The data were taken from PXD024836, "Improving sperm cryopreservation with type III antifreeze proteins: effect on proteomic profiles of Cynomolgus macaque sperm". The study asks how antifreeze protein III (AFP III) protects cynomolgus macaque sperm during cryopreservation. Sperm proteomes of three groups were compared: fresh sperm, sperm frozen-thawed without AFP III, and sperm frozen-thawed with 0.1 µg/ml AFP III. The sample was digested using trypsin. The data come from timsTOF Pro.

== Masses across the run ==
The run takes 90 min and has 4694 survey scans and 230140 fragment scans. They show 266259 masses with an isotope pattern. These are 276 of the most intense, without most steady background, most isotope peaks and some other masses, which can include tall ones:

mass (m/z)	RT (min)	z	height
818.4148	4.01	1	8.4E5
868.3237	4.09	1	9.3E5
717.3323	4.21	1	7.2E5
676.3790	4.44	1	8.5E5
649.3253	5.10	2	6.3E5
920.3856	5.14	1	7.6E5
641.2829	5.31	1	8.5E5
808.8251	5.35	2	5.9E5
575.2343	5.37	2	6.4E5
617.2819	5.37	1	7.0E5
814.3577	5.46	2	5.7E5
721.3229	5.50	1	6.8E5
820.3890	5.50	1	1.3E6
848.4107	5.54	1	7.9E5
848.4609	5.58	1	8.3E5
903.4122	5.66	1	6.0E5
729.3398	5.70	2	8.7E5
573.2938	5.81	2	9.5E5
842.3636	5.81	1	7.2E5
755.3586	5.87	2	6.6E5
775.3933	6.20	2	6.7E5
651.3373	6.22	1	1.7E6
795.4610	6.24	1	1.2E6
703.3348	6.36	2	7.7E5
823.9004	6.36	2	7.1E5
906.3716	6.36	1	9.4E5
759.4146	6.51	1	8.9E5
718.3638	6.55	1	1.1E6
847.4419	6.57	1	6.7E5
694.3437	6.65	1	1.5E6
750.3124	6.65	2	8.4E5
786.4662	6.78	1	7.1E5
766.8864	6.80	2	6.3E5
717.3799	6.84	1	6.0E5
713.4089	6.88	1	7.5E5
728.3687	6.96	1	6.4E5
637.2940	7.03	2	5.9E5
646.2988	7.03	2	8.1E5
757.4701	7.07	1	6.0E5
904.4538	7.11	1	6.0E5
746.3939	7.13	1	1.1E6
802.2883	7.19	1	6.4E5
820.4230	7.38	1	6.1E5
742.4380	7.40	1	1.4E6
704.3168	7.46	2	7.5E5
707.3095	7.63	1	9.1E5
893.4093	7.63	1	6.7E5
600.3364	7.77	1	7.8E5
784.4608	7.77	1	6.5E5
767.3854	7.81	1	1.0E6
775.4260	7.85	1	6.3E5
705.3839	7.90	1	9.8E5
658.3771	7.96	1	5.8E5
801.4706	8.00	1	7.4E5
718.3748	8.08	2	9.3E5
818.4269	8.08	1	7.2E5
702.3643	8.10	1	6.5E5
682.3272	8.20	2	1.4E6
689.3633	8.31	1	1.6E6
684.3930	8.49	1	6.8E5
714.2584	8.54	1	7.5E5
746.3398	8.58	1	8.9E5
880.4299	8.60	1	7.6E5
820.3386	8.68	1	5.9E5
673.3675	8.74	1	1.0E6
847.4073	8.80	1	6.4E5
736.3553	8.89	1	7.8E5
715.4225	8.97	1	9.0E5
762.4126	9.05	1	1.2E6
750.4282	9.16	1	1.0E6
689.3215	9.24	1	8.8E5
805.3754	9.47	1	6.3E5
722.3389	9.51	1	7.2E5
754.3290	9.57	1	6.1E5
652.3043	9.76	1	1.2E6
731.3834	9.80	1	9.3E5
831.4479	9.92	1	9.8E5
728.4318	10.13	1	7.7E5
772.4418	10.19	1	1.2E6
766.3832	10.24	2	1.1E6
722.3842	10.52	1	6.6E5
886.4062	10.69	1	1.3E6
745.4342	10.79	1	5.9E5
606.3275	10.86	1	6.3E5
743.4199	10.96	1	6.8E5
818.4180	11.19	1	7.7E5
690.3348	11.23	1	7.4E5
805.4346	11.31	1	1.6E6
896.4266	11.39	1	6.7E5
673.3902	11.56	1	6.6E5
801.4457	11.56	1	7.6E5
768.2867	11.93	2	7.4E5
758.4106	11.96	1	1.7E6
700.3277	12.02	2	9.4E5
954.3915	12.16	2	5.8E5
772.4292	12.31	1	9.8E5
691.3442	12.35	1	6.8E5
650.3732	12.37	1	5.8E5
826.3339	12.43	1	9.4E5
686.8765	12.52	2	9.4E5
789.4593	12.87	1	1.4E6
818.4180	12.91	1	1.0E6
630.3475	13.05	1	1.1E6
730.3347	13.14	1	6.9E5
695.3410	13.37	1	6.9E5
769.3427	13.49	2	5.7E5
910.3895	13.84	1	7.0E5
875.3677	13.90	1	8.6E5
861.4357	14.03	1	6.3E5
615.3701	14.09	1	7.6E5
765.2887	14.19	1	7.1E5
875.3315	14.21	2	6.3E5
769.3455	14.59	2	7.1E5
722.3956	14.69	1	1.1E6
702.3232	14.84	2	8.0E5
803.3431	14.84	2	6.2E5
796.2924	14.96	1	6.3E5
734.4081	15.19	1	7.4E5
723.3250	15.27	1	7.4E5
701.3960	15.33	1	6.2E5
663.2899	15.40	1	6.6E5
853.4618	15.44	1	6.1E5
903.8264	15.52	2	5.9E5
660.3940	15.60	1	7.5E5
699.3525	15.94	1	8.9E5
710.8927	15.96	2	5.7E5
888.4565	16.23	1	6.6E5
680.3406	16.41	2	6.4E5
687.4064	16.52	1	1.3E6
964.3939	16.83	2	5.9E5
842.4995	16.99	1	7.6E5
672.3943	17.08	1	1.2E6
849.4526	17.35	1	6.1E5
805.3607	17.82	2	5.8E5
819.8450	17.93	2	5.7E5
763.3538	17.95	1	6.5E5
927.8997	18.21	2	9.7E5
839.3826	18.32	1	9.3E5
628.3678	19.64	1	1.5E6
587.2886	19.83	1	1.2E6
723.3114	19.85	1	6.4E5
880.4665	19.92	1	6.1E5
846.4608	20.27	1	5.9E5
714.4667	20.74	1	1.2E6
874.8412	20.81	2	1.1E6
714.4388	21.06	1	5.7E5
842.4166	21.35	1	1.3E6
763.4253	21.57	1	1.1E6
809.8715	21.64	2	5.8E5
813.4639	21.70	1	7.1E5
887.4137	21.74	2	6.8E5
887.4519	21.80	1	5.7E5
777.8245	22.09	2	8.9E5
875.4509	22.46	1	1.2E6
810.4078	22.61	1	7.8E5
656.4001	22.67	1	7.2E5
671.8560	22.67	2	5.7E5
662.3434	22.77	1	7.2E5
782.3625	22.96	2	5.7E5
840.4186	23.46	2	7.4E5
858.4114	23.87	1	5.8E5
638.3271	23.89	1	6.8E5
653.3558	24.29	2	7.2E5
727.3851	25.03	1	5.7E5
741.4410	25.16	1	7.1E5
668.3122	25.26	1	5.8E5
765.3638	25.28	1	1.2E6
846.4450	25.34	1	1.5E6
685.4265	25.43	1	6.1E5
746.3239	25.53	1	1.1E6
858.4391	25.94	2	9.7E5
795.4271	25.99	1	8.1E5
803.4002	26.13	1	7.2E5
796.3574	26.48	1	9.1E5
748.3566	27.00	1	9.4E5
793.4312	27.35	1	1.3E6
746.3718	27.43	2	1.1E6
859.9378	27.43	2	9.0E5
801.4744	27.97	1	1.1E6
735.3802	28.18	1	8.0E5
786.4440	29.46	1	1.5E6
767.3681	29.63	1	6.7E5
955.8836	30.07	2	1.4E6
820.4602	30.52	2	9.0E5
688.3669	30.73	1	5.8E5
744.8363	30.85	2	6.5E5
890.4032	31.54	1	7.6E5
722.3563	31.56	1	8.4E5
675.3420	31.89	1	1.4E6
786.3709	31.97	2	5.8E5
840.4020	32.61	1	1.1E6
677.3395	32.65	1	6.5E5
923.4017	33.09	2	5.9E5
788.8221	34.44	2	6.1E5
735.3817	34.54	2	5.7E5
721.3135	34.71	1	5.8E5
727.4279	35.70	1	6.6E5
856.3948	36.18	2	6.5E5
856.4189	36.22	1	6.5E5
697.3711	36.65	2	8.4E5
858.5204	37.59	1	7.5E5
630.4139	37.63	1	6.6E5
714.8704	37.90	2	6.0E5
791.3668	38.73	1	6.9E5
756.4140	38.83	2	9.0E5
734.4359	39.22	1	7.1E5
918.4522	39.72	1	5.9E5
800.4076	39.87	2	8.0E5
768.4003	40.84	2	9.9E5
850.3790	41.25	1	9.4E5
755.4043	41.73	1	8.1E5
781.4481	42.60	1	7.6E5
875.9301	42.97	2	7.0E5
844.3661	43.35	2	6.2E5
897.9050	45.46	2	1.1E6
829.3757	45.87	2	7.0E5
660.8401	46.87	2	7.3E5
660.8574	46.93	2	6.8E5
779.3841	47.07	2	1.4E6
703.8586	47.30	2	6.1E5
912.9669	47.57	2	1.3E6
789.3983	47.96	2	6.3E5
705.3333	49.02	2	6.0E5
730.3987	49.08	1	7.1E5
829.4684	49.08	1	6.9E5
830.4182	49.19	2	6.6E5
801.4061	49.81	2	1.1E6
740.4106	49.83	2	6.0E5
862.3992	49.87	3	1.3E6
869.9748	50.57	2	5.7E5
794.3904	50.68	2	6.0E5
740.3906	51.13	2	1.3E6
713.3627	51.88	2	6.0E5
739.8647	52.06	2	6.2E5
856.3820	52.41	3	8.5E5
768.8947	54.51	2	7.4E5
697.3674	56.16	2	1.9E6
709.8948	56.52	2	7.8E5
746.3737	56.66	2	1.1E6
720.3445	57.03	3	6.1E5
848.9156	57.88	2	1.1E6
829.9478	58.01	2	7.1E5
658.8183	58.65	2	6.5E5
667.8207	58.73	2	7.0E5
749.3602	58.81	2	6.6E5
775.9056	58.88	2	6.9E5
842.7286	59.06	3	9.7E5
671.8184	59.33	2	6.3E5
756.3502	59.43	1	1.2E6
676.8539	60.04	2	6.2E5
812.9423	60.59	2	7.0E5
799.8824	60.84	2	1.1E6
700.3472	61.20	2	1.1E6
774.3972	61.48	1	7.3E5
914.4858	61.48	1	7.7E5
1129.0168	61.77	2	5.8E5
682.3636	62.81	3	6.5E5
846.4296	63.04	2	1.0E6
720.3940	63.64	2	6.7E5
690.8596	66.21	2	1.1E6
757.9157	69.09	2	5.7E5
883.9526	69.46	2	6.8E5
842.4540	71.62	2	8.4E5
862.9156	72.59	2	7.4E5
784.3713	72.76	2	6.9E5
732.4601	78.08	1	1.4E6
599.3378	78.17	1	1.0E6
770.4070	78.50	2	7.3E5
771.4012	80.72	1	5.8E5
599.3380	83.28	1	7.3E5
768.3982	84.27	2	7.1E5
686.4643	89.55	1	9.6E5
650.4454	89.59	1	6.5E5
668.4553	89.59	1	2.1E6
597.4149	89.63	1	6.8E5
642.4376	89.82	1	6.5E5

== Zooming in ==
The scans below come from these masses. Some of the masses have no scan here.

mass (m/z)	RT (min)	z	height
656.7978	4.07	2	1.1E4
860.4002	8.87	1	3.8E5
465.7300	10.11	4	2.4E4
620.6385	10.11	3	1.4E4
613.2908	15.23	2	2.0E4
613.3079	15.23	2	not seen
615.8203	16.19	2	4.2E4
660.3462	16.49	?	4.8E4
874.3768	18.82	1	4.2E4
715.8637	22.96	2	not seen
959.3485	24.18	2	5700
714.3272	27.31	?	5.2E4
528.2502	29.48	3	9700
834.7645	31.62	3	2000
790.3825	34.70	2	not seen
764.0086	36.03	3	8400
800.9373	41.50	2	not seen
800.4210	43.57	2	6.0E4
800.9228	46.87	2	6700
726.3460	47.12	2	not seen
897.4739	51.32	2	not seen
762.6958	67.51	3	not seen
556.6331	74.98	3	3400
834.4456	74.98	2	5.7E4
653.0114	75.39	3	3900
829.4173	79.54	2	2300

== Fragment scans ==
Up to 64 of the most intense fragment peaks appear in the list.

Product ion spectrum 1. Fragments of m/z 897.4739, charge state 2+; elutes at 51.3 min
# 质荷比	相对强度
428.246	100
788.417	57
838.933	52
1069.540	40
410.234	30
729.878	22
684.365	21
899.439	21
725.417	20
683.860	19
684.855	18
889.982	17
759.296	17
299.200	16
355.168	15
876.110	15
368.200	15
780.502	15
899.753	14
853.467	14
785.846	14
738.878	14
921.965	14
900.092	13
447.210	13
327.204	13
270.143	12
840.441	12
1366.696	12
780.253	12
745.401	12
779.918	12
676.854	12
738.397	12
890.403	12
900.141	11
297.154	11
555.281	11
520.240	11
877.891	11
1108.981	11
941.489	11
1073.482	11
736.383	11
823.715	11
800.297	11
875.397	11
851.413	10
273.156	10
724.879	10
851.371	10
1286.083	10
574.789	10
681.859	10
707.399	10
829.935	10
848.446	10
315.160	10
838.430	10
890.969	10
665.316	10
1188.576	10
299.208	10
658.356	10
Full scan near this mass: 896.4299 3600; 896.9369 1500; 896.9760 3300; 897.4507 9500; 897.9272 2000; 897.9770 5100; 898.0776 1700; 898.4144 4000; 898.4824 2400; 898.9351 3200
Matches:
#1 VGGLTPSLSEPHSTLVTV: 90%
Peak annotations:
ion	m/z
y8+	853.467
y10+	1069.540
y13+	1366.696
y13++	683.860
b4+	327.204
b5+	428.246
b8+	725.417
b10+	941.489
b15++	738.878
b16++	788.417
b17++	838.933
y7-H2O+	738.397
b5-H2O+	410.234
b8-H2O+	707.399
b15-H2O++	729.878
b17-H2O++	829.935
y13++ M+1	684.365

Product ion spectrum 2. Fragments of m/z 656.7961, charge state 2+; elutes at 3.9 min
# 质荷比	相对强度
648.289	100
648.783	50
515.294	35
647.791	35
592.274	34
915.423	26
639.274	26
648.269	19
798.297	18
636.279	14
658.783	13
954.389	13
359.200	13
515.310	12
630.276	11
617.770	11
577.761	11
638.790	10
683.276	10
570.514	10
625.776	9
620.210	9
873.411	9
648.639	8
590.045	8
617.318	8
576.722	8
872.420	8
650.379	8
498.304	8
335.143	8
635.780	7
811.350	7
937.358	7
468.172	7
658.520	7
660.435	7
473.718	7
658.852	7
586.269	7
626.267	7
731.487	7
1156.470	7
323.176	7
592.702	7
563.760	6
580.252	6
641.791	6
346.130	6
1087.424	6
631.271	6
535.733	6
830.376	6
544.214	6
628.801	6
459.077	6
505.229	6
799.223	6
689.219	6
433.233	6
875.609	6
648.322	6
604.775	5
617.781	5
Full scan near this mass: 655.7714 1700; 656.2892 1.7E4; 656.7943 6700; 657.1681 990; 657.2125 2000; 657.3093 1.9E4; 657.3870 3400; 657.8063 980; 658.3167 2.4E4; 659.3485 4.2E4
Matches:
#1 EGGHSNTDRPSR: 60%
#2 other: 40%
Peak annotations:
ion	m/z
y3+	359.200
y4+	515.310
y10++	563.760
y11++	592.274
b5+	468.172
b7+	683.276
b8+	798.297
b9+	954.389
y8-NH3+	915.423
b9-NH3+	937.358
prec-H2O++	647.791
prec-NH3++	648.289

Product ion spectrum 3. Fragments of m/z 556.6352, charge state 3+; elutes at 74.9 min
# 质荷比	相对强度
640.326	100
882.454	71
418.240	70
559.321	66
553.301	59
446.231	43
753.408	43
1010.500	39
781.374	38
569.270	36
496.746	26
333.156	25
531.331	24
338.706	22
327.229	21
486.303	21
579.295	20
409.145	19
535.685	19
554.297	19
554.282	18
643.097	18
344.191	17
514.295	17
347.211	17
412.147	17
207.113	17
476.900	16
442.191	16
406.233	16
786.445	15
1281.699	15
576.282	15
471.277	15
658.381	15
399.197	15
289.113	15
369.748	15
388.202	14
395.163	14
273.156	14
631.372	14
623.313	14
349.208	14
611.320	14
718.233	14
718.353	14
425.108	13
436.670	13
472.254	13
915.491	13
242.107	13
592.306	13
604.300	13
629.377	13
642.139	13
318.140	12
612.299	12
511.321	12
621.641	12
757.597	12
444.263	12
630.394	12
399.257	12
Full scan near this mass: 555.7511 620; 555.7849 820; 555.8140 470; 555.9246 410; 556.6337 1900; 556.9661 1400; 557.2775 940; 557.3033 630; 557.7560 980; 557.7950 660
Matches:
#1 LGFAGLVQEISFGTTK: 99%
Peak annotations:
ion	m/z
y3+	349.208
y4+	406.233
y5+	553.301
y6+	640.326
y7+	753.408
y8+	882.454
y9+	1010.500
b5+	446.231
b6+	559.321
b7+	658.381
b8+	786.445
b9+	915.491
y9-H2O++	496.746
a5+	418.240
a7+	630.394
internal GFAG	333.156

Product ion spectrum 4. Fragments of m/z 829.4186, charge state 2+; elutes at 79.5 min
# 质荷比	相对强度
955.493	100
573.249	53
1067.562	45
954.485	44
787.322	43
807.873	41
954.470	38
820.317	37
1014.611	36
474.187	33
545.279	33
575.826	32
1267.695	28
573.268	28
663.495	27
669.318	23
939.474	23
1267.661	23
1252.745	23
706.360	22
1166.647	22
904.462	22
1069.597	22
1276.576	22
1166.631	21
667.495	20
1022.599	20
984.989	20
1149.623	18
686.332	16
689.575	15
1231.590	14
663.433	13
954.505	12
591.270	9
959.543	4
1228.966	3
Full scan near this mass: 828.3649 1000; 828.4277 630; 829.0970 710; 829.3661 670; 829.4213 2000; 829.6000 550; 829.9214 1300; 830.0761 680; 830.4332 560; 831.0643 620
Matches:
#1 DFQTVLPSFELFSK: 90%
Peak annotations:
ion	m/z
y8+	954.485
y9+	1067.562
y10+	1166.647
y11+	1267.695
b5+	591.270
y10-NH3+	1149.623
b4-H2O+	474.187
b5-H2O+	573.268
b6-H2O+	686.332

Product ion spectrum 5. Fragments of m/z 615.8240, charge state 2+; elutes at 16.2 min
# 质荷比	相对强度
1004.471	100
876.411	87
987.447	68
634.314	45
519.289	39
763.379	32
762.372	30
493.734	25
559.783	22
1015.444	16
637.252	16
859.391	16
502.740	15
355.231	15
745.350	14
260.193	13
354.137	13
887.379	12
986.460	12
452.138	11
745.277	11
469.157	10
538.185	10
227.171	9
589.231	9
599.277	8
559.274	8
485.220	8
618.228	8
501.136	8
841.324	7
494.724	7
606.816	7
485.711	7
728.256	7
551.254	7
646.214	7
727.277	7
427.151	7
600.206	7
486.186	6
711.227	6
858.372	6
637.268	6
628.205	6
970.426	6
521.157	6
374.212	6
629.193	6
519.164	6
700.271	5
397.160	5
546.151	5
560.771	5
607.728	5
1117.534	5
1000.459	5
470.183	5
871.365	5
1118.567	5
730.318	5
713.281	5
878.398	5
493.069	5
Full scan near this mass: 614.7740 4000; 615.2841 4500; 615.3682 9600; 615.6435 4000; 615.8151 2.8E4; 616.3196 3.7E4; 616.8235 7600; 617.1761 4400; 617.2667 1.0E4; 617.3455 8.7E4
Matches:
#1 LIQNQDC(cam)VLK: 99%
Peak annotations:
ion	m/z
y2+	260.193
y4+	519.289
y5+	634.314
y6+	762.372
y7+	876.411
y8+	1004.471
y8++	502.740
y9++	559.274
b2+	227.171
b3+	355.231
y6-NH3+	745.350
y7-NH3+	859.391
y8-H2O+	986.460
y8-NH3+	987.447
y8-H2O++	493.734
prec-H2O++	606.816
internal QNQD	486.186

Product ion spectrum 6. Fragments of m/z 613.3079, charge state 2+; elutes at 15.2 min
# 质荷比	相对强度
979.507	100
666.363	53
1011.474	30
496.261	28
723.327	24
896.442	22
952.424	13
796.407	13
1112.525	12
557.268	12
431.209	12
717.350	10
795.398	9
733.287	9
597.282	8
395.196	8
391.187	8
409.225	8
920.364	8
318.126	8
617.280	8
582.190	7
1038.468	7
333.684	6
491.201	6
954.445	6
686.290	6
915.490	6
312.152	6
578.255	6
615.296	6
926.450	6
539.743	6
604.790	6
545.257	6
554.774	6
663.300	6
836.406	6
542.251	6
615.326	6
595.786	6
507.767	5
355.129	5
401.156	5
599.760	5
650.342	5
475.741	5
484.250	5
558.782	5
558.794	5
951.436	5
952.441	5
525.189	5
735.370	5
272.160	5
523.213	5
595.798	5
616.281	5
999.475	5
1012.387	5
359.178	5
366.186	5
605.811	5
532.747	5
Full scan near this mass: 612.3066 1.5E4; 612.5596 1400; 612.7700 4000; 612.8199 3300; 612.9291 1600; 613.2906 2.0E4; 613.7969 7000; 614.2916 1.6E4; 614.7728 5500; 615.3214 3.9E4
Matches:
#1 ITDTEGISHPR: 99%
Peak annotations:
ion	m/z
y3+	409.225
y4+	496.261
y6+	666.363
y6++	333.684
y7+	795.398
y8+	896.442
y9+	1011.474
y10+	1112.525
b4+	431.209
b6+	617.280
b9+	954.445
b3-H2O+	312.152
a9+	926.450
prec-NH3++	604.790
internal TDT	318.126

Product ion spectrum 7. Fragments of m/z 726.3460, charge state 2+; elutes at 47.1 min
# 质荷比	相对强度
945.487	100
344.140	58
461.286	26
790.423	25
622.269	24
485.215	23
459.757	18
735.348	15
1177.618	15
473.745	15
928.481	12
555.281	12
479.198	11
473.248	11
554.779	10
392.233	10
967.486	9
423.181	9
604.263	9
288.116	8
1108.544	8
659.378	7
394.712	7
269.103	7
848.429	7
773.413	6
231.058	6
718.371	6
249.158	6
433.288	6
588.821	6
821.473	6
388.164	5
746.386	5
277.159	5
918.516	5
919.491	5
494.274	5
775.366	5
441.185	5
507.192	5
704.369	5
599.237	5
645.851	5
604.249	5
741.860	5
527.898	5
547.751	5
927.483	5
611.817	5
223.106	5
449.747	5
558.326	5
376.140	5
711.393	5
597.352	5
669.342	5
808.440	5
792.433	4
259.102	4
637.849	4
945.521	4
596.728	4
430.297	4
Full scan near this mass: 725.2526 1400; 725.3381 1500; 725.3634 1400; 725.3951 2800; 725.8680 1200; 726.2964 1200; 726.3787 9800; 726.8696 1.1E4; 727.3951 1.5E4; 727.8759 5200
Matches:
#1 DDLYPLLHPTMH: 95%
Peak annotations:
ion	m/z
y3+	388.164
y4+	485.215
y5+	622.269
y6+	735.348
y7+	848.429
y8+	945.487
y8++	473.248
y9+	1108.544
y9++	554.779
b2+	231.058
b3+	344.140
b5+	604.263
b8+	967.486
y2-H2O+	269.103
y8-H2O+	927.483
internal PLLHPT	659.378
y9++ M+1	555.281

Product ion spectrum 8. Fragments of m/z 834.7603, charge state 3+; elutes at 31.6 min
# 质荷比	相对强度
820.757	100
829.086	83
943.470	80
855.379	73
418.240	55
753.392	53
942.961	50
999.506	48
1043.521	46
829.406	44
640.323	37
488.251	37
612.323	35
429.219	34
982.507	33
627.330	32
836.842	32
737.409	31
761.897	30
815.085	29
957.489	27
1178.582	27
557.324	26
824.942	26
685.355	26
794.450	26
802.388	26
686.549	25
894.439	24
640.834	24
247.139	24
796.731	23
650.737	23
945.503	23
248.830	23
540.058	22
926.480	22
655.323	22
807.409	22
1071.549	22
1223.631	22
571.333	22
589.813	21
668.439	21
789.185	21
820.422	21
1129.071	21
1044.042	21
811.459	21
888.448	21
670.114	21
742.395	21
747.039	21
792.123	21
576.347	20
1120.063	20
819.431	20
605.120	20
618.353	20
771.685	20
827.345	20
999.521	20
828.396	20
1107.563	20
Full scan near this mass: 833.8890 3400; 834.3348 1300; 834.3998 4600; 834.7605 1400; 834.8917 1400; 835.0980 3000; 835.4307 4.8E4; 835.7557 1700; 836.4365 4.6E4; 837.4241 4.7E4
Matches:
#1 VFK(carb)SLPHENKPLTLSDYQTNK: 40%
#2 other: 60%
Peak annotations:
ion	m/z
y7+	855.379
y11++	640.323
y15++	894.439
y16++	942.961
y17++	999.521
b2+	247.139
b3+	418.240
b5+	618.353
b10+	1223.631
b10++	612.323
b20++	1178.582
y19-NH3++	1120.063
b4-NH3+	488.251
prec-NH3+++	829.086
internal PLTLSD	627.330
y16++ M+1	943.470

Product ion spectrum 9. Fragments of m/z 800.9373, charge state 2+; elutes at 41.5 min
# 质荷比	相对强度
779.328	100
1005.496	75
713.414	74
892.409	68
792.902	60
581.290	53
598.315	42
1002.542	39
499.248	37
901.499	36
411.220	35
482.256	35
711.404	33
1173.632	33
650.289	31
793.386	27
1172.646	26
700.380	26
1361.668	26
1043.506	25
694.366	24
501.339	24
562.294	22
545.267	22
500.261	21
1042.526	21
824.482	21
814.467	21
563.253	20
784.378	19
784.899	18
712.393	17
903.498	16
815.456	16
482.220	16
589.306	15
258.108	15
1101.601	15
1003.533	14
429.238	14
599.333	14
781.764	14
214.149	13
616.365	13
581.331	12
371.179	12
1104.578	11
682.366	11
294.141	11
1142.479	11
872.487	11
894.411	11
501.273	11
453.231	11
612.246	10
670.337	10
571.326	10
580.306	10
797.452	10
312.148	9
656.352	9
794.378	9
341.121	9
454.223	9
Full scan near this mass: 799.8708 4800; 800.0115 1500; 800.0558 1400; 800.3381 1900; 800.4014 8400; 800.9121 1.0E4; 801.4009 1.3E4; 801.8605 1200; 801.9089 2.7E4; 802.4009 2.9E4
Matches:
#1 EVTVAVTSTPN(deam)AILGK: 98%
Peak annotations:
ion	m/z
y5+	501.339
y6+	616.365
y7+	713.414
y8+	814.467
y9+	901.499
y10+	1002.542
y11+	1101.601
y12+	1172.646
b4+	429.238
b6+	599.333
b7+	700.380
y8-NH3+	797.452
b4-H2O+	411.220
b5-H2O+	482.256
b6-H2O+	581.331
b7-H2O+	682.366

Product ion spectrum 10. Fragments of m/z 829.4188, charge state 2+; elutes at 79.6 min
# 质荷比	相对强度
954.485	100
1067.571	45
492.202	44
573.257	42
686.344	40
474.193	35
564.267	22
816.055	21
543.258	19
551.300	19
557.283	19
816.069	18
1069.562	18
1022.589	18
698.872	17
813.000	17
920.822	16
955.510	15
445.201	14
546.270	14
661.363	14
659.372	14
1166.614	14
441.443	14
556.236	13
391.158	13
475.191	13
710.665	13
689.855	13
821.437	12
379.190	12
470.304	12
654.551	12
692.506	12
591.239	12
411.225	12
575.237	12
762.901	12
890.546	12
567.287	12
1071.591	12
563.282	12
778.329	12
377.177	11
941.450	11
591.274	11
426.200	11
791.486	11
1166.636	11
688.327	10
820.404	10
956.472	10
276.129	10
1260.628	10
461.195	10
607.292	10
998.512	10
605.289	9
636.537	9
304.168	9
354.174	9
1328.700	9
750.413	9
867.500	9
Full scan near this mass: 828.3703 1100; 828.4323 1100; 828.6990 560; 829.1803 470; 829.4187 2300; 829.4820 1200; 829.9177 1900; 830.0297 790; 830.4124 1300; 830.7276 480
The same precursor as scan 4 and at about the same time. Recurring here: that scan's b5+, y8+, y9+ and y10+.
Matches:
#1 DFQTVLPSFELFSK: 90%
Peak annotations:
ion	m/z
y8+	954.485
y9+	1067.571
y10+	1166.636
b3+	391.158
b4+	492.202
b5+	591.274
y12-NH3++	689.855
y13-H2O++	762.901
b4-H2O+	474.193
b5-H2O+	573.257
b6-H2O+	686.344
a5+	563.282
internal FQT	377.177

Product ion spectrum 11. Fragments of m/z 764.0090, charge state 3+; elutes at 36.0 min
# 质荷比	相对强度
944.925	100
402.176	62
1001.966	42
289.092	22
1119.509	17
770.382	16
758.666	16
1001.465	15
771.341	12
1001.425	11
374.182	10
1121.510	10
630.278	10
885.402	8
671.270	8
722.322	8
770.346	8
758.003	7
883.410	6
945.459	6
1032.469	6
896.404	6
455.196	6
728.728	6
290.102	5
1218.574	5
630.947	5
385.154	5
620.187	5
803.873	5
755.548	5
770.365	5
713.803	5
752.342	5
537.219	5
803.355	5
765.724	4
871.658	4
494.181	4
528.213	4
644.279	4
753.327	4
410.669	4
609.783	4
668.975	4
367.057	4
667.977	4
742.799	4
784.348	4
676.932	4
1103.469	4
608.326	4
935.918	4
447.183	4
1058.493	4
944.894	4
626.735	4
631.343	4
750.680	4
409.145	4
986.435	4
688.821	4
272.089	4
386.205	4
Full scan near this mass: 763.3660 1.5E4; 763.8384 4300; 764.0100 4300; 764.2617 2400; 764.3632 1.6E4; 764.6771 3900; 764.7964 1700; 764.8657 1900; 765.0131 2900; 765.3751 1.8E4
Matches:
#1 C(cam)QLPGESHYVSFDGSNHSIR: 90%
Peak annotations:
ion	m/z
y7+	770.382
y8+	885.402
y9+	1032.469
y10+	1119.509
y11+	1218.574
y11++	609.783
y14++	803.355
y16++	896.404
y17++	944.925
y18++	1001.465
y18+++	667.977
b2+	289.092
b3+	402.176
b8++	455.196
y5-H2O+	608.326
y17-H2O++	935.918
b3-NH3+	385.154
b9-NH3++	528.213
a3+	374.182
prec-H2O+++	758.003
internal PGESHY	671.270

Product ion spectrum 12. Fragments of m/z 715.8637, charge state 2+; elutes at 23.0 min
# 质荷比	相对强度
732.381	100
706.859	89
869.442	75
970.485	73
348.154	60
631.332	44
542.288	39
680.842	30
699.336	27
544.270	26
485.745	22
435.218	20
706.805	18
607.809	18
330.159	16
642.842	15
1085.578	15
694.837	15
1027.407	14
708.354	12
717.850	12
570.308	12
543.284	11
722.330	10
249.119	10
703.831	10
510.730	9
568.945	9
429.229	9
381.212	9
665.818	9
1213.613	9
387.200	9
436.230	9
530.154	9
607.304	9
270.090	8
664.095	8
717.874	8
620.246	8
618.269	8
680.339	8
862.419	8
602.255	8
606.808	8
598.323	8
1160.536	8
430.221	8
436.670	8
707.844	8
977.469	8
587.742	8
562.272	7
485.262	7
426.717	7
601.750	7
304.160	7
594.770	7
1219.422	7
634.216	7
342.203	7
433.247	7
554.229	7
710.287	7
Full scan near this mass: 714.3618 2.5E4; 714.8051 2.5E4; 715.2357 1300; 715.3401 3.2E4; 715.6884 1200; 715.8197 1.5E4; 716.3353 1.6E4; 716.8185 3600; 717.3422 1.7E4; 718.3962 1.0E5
Matches:
#1 AFELTHTEVVER: 99%
Peak annotations:
ion	m/z
y2+	304.160
y5+	631.332
y6+	732.381
y7+	869.442
y7++	435.218
y8+	970.485
y8++	485.745
y9++	542.288
y10++	606.808
y11++	680.339
b3+	348.154
b5+	562.272
b6+	699.336
y4-NH3+	485.262
y7-NH3++	426.717
b5-H2O+	544.270
prec-H2O++	706.859
internal TEVV	429.229

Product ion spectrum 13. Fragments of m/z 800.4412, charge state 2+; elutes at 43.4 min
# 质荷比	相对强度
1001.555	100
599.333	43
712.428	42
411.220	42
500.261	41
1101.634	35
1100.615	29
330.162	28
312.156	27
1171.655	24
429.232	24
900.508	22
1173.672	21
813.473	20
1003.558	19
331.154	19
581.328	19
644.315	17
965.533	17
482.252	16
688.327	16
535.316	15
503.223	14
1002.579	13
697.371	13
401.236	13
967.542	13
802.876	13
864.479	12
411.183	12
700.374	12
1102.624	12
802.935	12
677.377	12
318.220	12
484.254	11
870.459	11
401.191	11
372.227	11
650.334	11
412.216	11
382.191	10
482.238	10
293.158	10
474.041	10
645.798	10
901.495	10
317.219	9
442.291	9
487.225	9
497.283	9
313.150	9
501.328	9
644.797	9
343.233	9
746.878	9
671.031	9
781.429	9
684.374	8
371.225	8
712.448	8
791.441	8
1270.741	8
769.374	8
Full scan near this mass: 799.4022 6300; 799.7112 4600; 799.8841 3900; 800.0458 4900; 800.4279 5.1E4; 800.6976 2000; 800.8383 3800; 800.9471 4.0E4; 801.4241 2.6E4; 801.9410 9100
Relative to scan 9, the neutral mass is about 0.99 Da lighter. The peaks in common include that scan's b4+, b6+, b7+ and y5+. Moved by the same mass: scan 9's y7+ to 712.428, y8+ to 813.473, y9+ to 900.508, y10+ to 1001.555, y11+ to 1100.615.
Matches:
#1 EVTVAVTSTPNAILGK: 99%
Peak annotations:
ion	m/z
y3+	317.219
y5+	501.328
y7+	712.428
y8+	813.473
y9+	900.508
y10+	1001.555
y11+	1100.615
y12+	1171.655
y13+	1270.741
b3+	330.162
b4+	429.232
b5+	500.261
b6+	599.333
b7+	700.374
y14-H2O++	677.377
b3-H2O+	312.156
b4-H2O+	411.220
b5-H2O+	482.252
b6-H2O+	581.328
b9-H2O+	870.459
a4+	401.236
prec-H2O++	791.441
internal TPN	313.150
internal VTVA	371.225

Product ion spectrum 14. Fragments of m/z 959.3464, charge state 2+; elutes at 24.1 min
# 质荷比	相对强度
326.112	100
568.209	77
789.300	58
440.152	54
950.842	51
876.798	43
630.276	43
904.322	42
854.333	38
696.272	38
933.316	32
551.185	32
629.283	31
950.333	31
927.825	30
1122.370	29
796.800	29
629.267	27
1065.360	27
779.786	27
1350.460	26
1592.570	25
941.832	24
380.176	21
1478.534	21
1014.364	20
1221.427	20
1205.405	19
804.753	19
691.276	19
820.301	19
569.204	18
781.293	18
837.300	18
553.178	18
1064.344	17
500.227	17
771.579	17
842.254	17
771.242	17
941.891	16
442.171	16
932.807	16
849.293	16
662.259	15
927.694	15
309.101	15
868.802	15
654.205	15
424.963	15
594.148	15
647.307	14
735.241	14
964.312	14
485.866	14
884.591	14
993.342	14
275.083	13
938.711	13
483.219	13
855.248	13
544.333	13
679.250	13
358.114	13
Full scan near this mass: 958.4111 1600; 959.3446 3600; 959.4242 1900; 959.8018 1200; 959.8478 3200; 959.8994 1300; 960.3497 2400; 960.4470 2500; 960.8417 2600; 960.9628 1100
Matches:
#1 LEAGEEC(cam)DC(cam)GTQQNC(cam)F: 99%
Peak annotations:
ion	m/z
y2+	326.112
y3+	440.152
y4+	568.209
y5+	696.272
y7+	854.333
y8+	1014.364
b5+	500.227
b6+	629.267
b7+	789.300
b8+	904.322
b9+	1064.344
b12+	1350.460
b13+	1478.534
b14+	1592.570
y4-NH3+	551.185
y7-NH3+	837.300
prec-H2O++	950.333
prec-H2O++ M+1	950.842

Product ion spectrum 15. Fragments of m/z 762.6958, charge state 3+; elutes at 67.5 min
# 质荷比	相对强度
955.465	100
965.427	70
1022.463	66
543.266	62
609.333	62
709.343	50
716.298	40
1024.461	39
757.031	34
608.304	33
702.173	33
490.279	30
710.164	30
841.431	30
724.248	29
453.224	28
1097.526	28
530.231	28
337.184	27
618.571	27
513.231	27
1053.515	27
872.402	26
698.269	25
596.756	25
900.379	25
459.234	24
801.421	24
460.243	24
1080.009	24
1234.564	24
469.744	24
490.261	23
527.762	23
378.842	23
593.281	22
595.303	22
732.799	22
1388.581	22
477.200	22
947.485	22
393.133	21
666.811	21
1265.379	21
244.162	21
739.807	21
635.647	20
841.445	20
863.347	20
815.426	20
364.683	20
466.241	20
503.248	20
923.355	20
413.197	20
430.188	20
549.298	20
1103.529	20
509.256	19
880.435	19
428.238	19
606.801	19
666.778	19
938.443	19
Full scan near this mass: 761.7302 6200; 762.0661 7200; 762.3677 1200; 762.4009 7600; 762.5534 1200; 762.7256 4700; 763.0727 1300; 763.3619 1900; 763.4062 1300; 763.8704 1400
Matches:
#1 KADLDPSLDFMDSLEHDIPK: 90%
Peak annotations:
ion	m/z
y2+	244.162
y5+	609.333
y8++	469.744
y9+	1053.515
y15++	872.402
b9+	955.465
b17++	965.427
b7-H2O+	709.343
b9-NH3+	938.443
b10-NH3++	543.266
prec-NH3+++	757.031
internal LDPS	413.197

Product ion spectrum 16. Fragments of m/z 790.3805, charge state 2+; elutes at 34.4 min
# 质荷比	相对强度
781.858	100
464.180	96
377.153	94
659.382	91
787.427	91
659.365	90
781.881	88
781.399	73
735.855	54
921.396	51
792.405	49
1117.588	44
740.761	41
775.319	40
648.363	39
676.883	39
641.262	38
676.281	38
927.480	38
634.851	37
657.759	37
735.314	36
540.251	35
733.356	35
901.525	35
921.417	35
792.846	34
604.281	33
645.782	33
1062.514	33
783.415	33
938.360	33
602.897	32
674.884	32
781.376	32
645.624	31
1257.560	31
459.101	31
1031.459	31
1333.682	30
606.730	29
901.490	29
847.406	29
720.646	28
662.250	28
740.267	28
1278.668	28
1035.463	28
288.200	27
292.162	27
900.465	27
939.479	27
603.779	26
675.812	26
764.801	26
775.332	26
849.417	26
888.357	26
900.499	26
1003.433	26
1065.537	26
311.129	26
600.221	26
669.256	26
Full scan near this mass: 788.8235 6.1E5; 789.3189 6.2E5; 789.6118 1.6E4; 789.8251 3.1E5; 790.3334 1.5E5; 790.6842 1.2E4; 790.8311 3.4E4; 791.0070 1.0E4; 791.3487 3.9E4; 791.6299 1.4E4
Matches:
#1 (pyro)-QHQSDTLQLEELR: 99%
Peak annotations:
ion	m/z
y2+	288.200
y5+	659.365
y6+	787.427
y7+	900.499
b3+	377.153
b4+	464.180
b8+	921.396
b6-H2O+	662.250
b7-H2O+	775.332
prec-H2O++	781.376

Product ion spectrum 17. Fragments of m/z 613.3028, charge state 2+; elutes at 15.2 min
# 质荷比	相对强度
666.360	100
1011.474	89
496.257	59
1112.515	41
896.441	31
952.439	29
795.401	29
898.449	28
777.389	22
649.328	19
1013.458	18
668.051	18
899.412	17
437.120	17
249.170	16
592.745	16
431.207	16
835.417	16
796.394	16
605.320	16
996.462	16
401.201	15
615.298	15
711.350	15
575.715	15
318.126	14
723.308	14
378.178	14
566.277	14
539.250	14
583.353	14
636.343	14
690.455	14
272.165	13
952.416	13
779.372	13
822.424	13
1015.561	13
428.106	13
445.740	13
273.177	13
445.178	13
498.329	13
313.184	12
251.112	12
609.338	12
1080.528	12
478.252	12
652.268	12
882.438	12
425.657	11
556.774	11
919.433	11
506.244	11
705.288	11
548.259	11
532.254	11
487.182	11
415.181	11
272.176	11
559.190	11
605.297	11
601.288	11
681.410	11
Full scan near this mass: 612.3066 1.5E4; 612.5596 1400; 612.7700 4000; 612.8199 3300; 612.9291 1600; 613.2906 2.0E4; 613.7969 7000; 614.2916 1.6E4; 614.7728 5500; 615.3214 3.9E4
Same precursor as scan 6 and at about the same time. Shared peaks include scan 6's b4+, y4+, y6+, y7+, y8+, y9+ and y10+.
Matches:
#1 ITDTEGISHPR: 99%
Peak annotations:
ion	m/z
y2+	272.165
y4+	496.257
y5+	609.338
y6+	666.360
y7+	795.401
y8+	896.441
y9+	1011.474
y9++	506.244
y10+	1112.515
b4+	431.207
y4-H2O+	478.252
y6-NH3+	649.328
y7-H2O+	777.389
y10-NH3++	548.259
internal TDT	318.126
internal TEGI	401.201

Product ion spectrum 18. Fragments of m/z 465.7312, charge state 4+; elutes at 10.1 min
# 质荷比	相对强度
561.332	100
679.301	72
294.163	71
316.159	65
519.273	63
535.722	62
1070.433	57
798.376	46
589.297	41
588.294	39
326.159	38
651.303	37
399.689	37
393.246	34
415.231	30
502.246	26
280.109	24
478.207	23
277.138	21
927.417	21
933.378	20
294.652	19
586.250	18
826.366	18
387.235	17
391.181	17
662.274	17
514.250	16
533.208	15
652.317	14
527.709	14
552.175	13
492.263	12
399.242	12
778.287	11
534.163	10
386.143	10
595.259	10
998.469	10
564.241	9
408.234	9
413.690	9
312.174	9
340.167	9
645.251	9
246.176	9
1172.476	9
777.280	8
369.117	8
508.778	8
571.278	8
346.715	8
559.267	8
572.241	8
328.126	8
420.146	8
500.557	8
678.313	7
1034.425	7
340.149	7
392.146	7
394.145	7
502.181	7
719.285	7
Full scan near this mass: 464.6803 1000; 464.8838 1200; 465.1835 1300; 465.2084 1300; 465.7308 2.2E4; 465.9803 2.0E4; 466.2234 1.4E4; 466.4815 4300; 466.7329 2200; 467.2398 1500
Matches:
#1 HRPQC(cam)FEDTKPAFVK: 99%
Peak annotations:
ion	m/z
y2+	246.176
y3+	393.246
y5+	561.332
b2+	294.163
b4+	519.273
b5+	679.301
b5++	340.149
b6+	826.366
b6++	413.690
b7++	478.207
b8+	1070.433
b8++	535.722
b9++	586.250
b2-NH3+	277.138
b4-NH3+	502.246
b5-NH3+	662.274
a5+	651.303
a6+	798.376
internal PAF	316.159
internal PQC(cam)	386.143
internal PAFV	415.231
internal PQC(cam)F	533.208
internal PQC(cam)FED	777.280

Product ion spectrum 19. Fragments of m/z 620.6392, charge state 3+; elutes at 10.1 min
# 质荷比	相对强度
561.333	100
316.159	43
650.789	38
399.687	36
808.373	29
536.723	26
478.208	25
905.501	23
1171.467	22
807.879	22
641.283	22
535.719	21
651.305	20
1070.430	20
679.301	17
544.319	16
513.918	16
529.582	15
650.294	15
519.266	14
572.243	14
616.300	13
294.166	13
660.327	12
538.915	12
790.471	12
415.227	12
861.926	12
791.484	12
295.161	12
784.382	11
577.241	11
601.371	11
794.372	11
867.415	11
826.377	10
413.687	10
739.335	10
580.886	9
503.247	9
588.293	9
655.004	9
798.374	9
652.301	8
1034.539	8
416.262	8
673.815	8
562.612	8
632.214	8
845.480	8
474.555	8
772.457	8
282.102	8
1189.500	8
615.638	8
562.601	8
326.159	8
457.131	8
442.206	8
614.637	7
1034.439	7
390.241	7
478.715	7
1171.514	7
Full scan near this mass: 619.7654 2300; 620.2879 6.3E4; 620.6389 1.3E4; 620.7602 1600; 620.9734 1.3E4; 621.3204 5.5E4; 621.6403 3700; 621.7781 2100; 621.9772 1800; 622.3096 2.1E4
The same neutral mass as scan 18, in a different charge state and at about the same time. Recurring here: that scan's b4+, b5+, b6+, b6++, b7++, b8+, b8++ and y5+.
Matches:
#1 HRPQC(cam)FEDTKPAFVK: 99%
Peak annotations:
ion	m/z
y5+	561.333
y7+	790.471
y8+	905.501
y9+	1034.539
y14++	861.926
b2+	294.166
b4+	519.266
b5+	679.301
b6+	826.377
b6++	413.687
b7++	478.208
b8+	1070.430
b8++	535.719
b9+	1171.467
b10++	650.294
b13++	807.879
y7-H2O+	772.457
b9-H2O++	577.241
b10-H2O++	641.283
a5+	651.305
a6+	798.374
prec-H2O+++	614.637
internal PAFV	415.227
b13++ M+1	808.373

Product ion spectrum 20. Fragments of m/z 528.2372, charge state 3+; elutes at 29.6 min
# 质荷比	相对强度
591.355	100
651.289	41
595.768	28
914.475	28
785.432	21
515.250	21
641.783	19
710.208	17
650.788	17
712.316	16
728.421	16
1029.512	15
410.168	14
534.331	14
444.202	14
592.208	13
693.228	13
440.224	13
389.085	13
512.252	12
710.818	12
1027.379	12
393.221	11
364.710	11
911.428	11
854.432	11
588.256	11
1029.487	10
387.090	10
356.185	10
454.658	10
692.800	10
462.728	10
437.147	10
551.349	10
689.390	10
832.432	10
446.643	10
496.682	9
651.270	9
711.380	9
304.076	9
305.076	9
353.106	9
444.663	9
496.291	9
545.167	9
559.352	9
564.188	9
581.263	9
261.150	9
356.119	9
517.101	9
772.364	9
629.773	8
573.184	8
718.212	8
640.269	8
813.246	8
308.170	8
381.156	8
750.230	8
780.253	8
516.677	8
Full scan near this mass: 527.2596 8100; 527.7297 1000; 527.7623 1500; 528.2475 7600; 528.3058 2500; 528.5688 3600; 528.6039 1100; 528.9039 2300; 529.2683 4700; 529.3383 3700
Matches:
#1 YFT(-h2o)C(cam)DEGHGIFVR: 85%
#2 other: 15%
Peak annotations:
ion	m/z
y4+	534.331
y5+	591.355
y6+	728.421
y6++	364.710
y7+	785.432
y7++	393.221
y8+	914.475
y9+	1029.512
y9++	515.250
b8++	496.682
y6-NH3+	711.380
b6-H2O+	780.253
internal HGI	308.170

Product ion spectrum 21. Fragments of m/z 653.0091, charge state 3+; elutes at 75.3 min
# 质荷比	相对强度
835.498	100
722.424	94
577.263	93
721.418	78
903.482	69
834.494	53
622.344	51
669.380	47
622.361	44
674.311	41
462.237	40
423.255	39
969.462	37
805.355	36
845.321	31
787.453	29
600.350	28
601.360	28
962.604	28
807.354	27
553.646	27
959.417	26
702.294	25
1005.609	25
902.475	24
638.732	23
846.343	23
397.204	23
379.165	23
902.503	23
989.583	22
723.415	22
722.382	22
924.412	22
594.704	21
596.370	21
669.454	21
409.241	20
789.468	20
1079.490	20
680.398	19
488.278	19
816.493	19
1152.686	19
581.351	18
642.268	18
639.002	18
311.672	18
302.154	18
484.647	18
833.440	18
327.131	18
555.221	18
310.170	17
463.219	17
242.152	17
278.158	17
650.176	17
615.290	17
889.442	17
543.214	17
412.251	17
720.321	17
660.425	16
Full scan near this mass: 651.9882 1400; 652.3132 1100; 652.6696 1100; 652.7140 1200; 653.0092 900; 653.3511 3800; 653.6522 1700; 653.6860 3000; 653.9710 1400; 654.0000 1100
Matches:
#1 HLPNDPMFK(carb)LVAQLYK: 90%
Peak annotations:
ion	m/z
y2+	310.170
y3+	423.255
y5+	622.361
y5++	311.672
y6+	721.418
y7+	834.494
y8+	1005.609
y9+	1152.686
b4+	462.237
b5+	577.263
b6+	674.311
b7+	805.355
y7-NH3++	409.241
internal LVAQ	412.251

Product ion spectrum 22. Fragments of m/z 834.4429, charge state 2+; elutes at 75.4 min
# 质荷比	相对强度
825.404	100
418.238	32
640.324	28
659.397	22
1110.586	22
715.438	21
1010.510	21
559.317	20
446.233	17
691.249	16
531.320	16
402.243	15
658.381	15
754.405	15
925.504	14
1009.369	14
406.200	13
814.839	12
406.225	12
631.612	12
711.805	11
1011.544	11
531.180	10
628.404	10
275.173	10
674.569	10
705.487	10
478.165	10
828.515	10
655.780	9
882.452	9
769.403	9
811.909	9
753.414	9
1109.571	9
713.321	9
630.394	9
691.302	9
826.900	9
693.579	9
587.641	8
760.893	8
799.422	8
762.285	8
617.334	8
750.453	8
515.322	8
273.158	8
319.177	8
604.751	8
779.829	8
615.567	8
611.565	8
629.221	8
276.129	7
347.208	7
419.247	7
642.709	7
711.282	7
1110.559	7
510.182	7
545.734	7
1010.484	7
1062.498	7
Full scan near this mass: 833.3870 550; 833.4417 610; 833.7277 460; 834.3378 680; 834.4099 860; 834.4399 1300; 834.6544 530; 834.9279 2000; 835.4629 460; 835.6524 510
The same neutral mass as scan 3, at another charge and at about the same time. The peaks in common include that scan's b5+, b6+, b7+, y4+, y6+, y7+, y8+ and y9+.
Matches:
#1 LGFAGLVQEISFGTTK: 90%
Peak annotations:
ion	m/z
y4+	406.225
y6+	640.324
y7+	753.414
y8+	882.452
y9+	1010.510
y10+	1109.571
b5+	446.233
b6+	559.317
b7+	658.381
y15-NH3++	769.403
b10-NH3+	1011.544
a5+	418.238
a6+	531.320
a7+	630.394

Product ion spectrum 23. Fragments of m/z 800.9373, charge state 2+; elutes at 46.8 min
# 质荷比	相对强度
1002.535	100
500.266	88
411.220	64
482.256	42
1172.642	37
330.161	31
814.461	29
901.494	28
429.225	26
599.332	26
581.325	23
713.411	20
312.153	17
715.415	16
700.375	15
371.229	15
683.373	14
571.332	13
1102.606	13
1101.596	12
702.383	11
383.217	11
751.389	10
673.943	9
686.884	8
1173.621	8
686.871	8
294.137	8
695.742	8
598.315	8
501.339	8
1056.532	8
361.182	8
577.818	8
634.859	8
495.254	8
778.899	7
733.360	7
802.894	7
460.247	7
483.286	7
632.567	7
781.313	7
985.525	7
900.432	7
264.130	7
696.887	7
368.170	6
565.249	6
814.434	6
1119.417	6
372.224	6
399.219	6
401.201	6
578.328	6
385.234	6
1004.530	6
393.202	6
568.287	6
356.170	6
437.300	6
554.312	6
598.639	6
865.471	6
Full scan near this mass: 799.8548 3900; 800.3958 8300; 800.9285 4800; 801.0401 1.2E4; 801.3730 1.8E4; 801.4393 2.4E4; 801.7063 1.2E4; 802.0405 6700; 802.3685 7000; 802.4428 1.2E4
Same precursor as scan 9, but 5 min later. Recurring here: scan 9's b7+, y5+, y7+, y8+, y9+, y10+, y11+ and y12+.
Matches:
#1 EVTVAVTSTPN(deam)AILGK: 95%
Peak annotations:
ion	m/z
y5+	501.339
y7+	713.411
y8+	814.461
y9+	901.494
y10+	1002.535
y11+	1101.596
y12+	1172.642
y14++	686.884
b3+	330.161
b4+	429.225
b5+	500.266
b6+	599.332
b7+	700.375
b10+	985.525
y8-NH3++	399.219
y12-H2O++	577.818
b3-H2O+	312.153
b4-H2O+	411.220
b5-H2O+	482.256
b6-H2O+	581.325
y11+ M+1	1102.606

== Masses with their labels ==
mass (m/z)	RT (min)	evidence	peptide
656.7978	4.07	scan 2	EGGHSNTDRPSR (uncertain)
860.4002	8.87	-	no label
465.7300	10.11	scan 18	HRPQC(cam)FEDTKPAFVK
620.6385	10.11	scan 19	HRPQC(cam)FEDTKPAFVK
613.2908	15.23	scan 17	ITDTEGISHPR
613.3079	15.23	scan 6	ITDTEGISHPR
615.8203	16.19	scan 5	LIQNQDC(cam)VLK
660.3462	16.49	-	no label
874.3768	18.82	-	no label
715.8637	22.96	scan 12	AFELTHTEVVER
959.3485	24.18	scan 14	LEAGEEC(cam)DC(cam)GTQQNC(cam)F
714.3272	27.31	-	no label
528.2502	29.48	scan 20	YFT(-h2o)C(cam)DEGHGIFVR
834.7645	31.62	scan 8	VFK(carb)SLPHENKPLTLSDYQTNK (only a guess)
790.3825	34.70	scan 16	(pyro)-QHQSDTLQLEELR
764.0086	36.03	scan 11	C(cam)QLPGESHYVSFDGSNHSIR
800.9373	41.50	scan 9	EVTVAVTSTPN(deam)AILGK
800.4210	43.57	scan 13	EVTVAVTSTPNAILGK
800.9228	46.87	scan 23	EVTVAVTSTPN(deam)AILGK
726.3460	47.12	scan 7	DDLYPLLHPTMH
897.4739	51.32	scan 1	VGGLTPSLSEPHSTLVTV
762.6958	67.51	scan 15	KADLDPSLDFMDSLEHDIPK
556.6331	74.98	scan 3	LGFAGLVQEISFGTTK
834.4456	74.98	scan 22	LGFAGLVQEISFGTTK
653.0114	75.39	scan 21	HLPNDPMFK(carb)LVAQLYK
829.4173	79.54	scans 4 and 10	DFQTVLPSFELFSK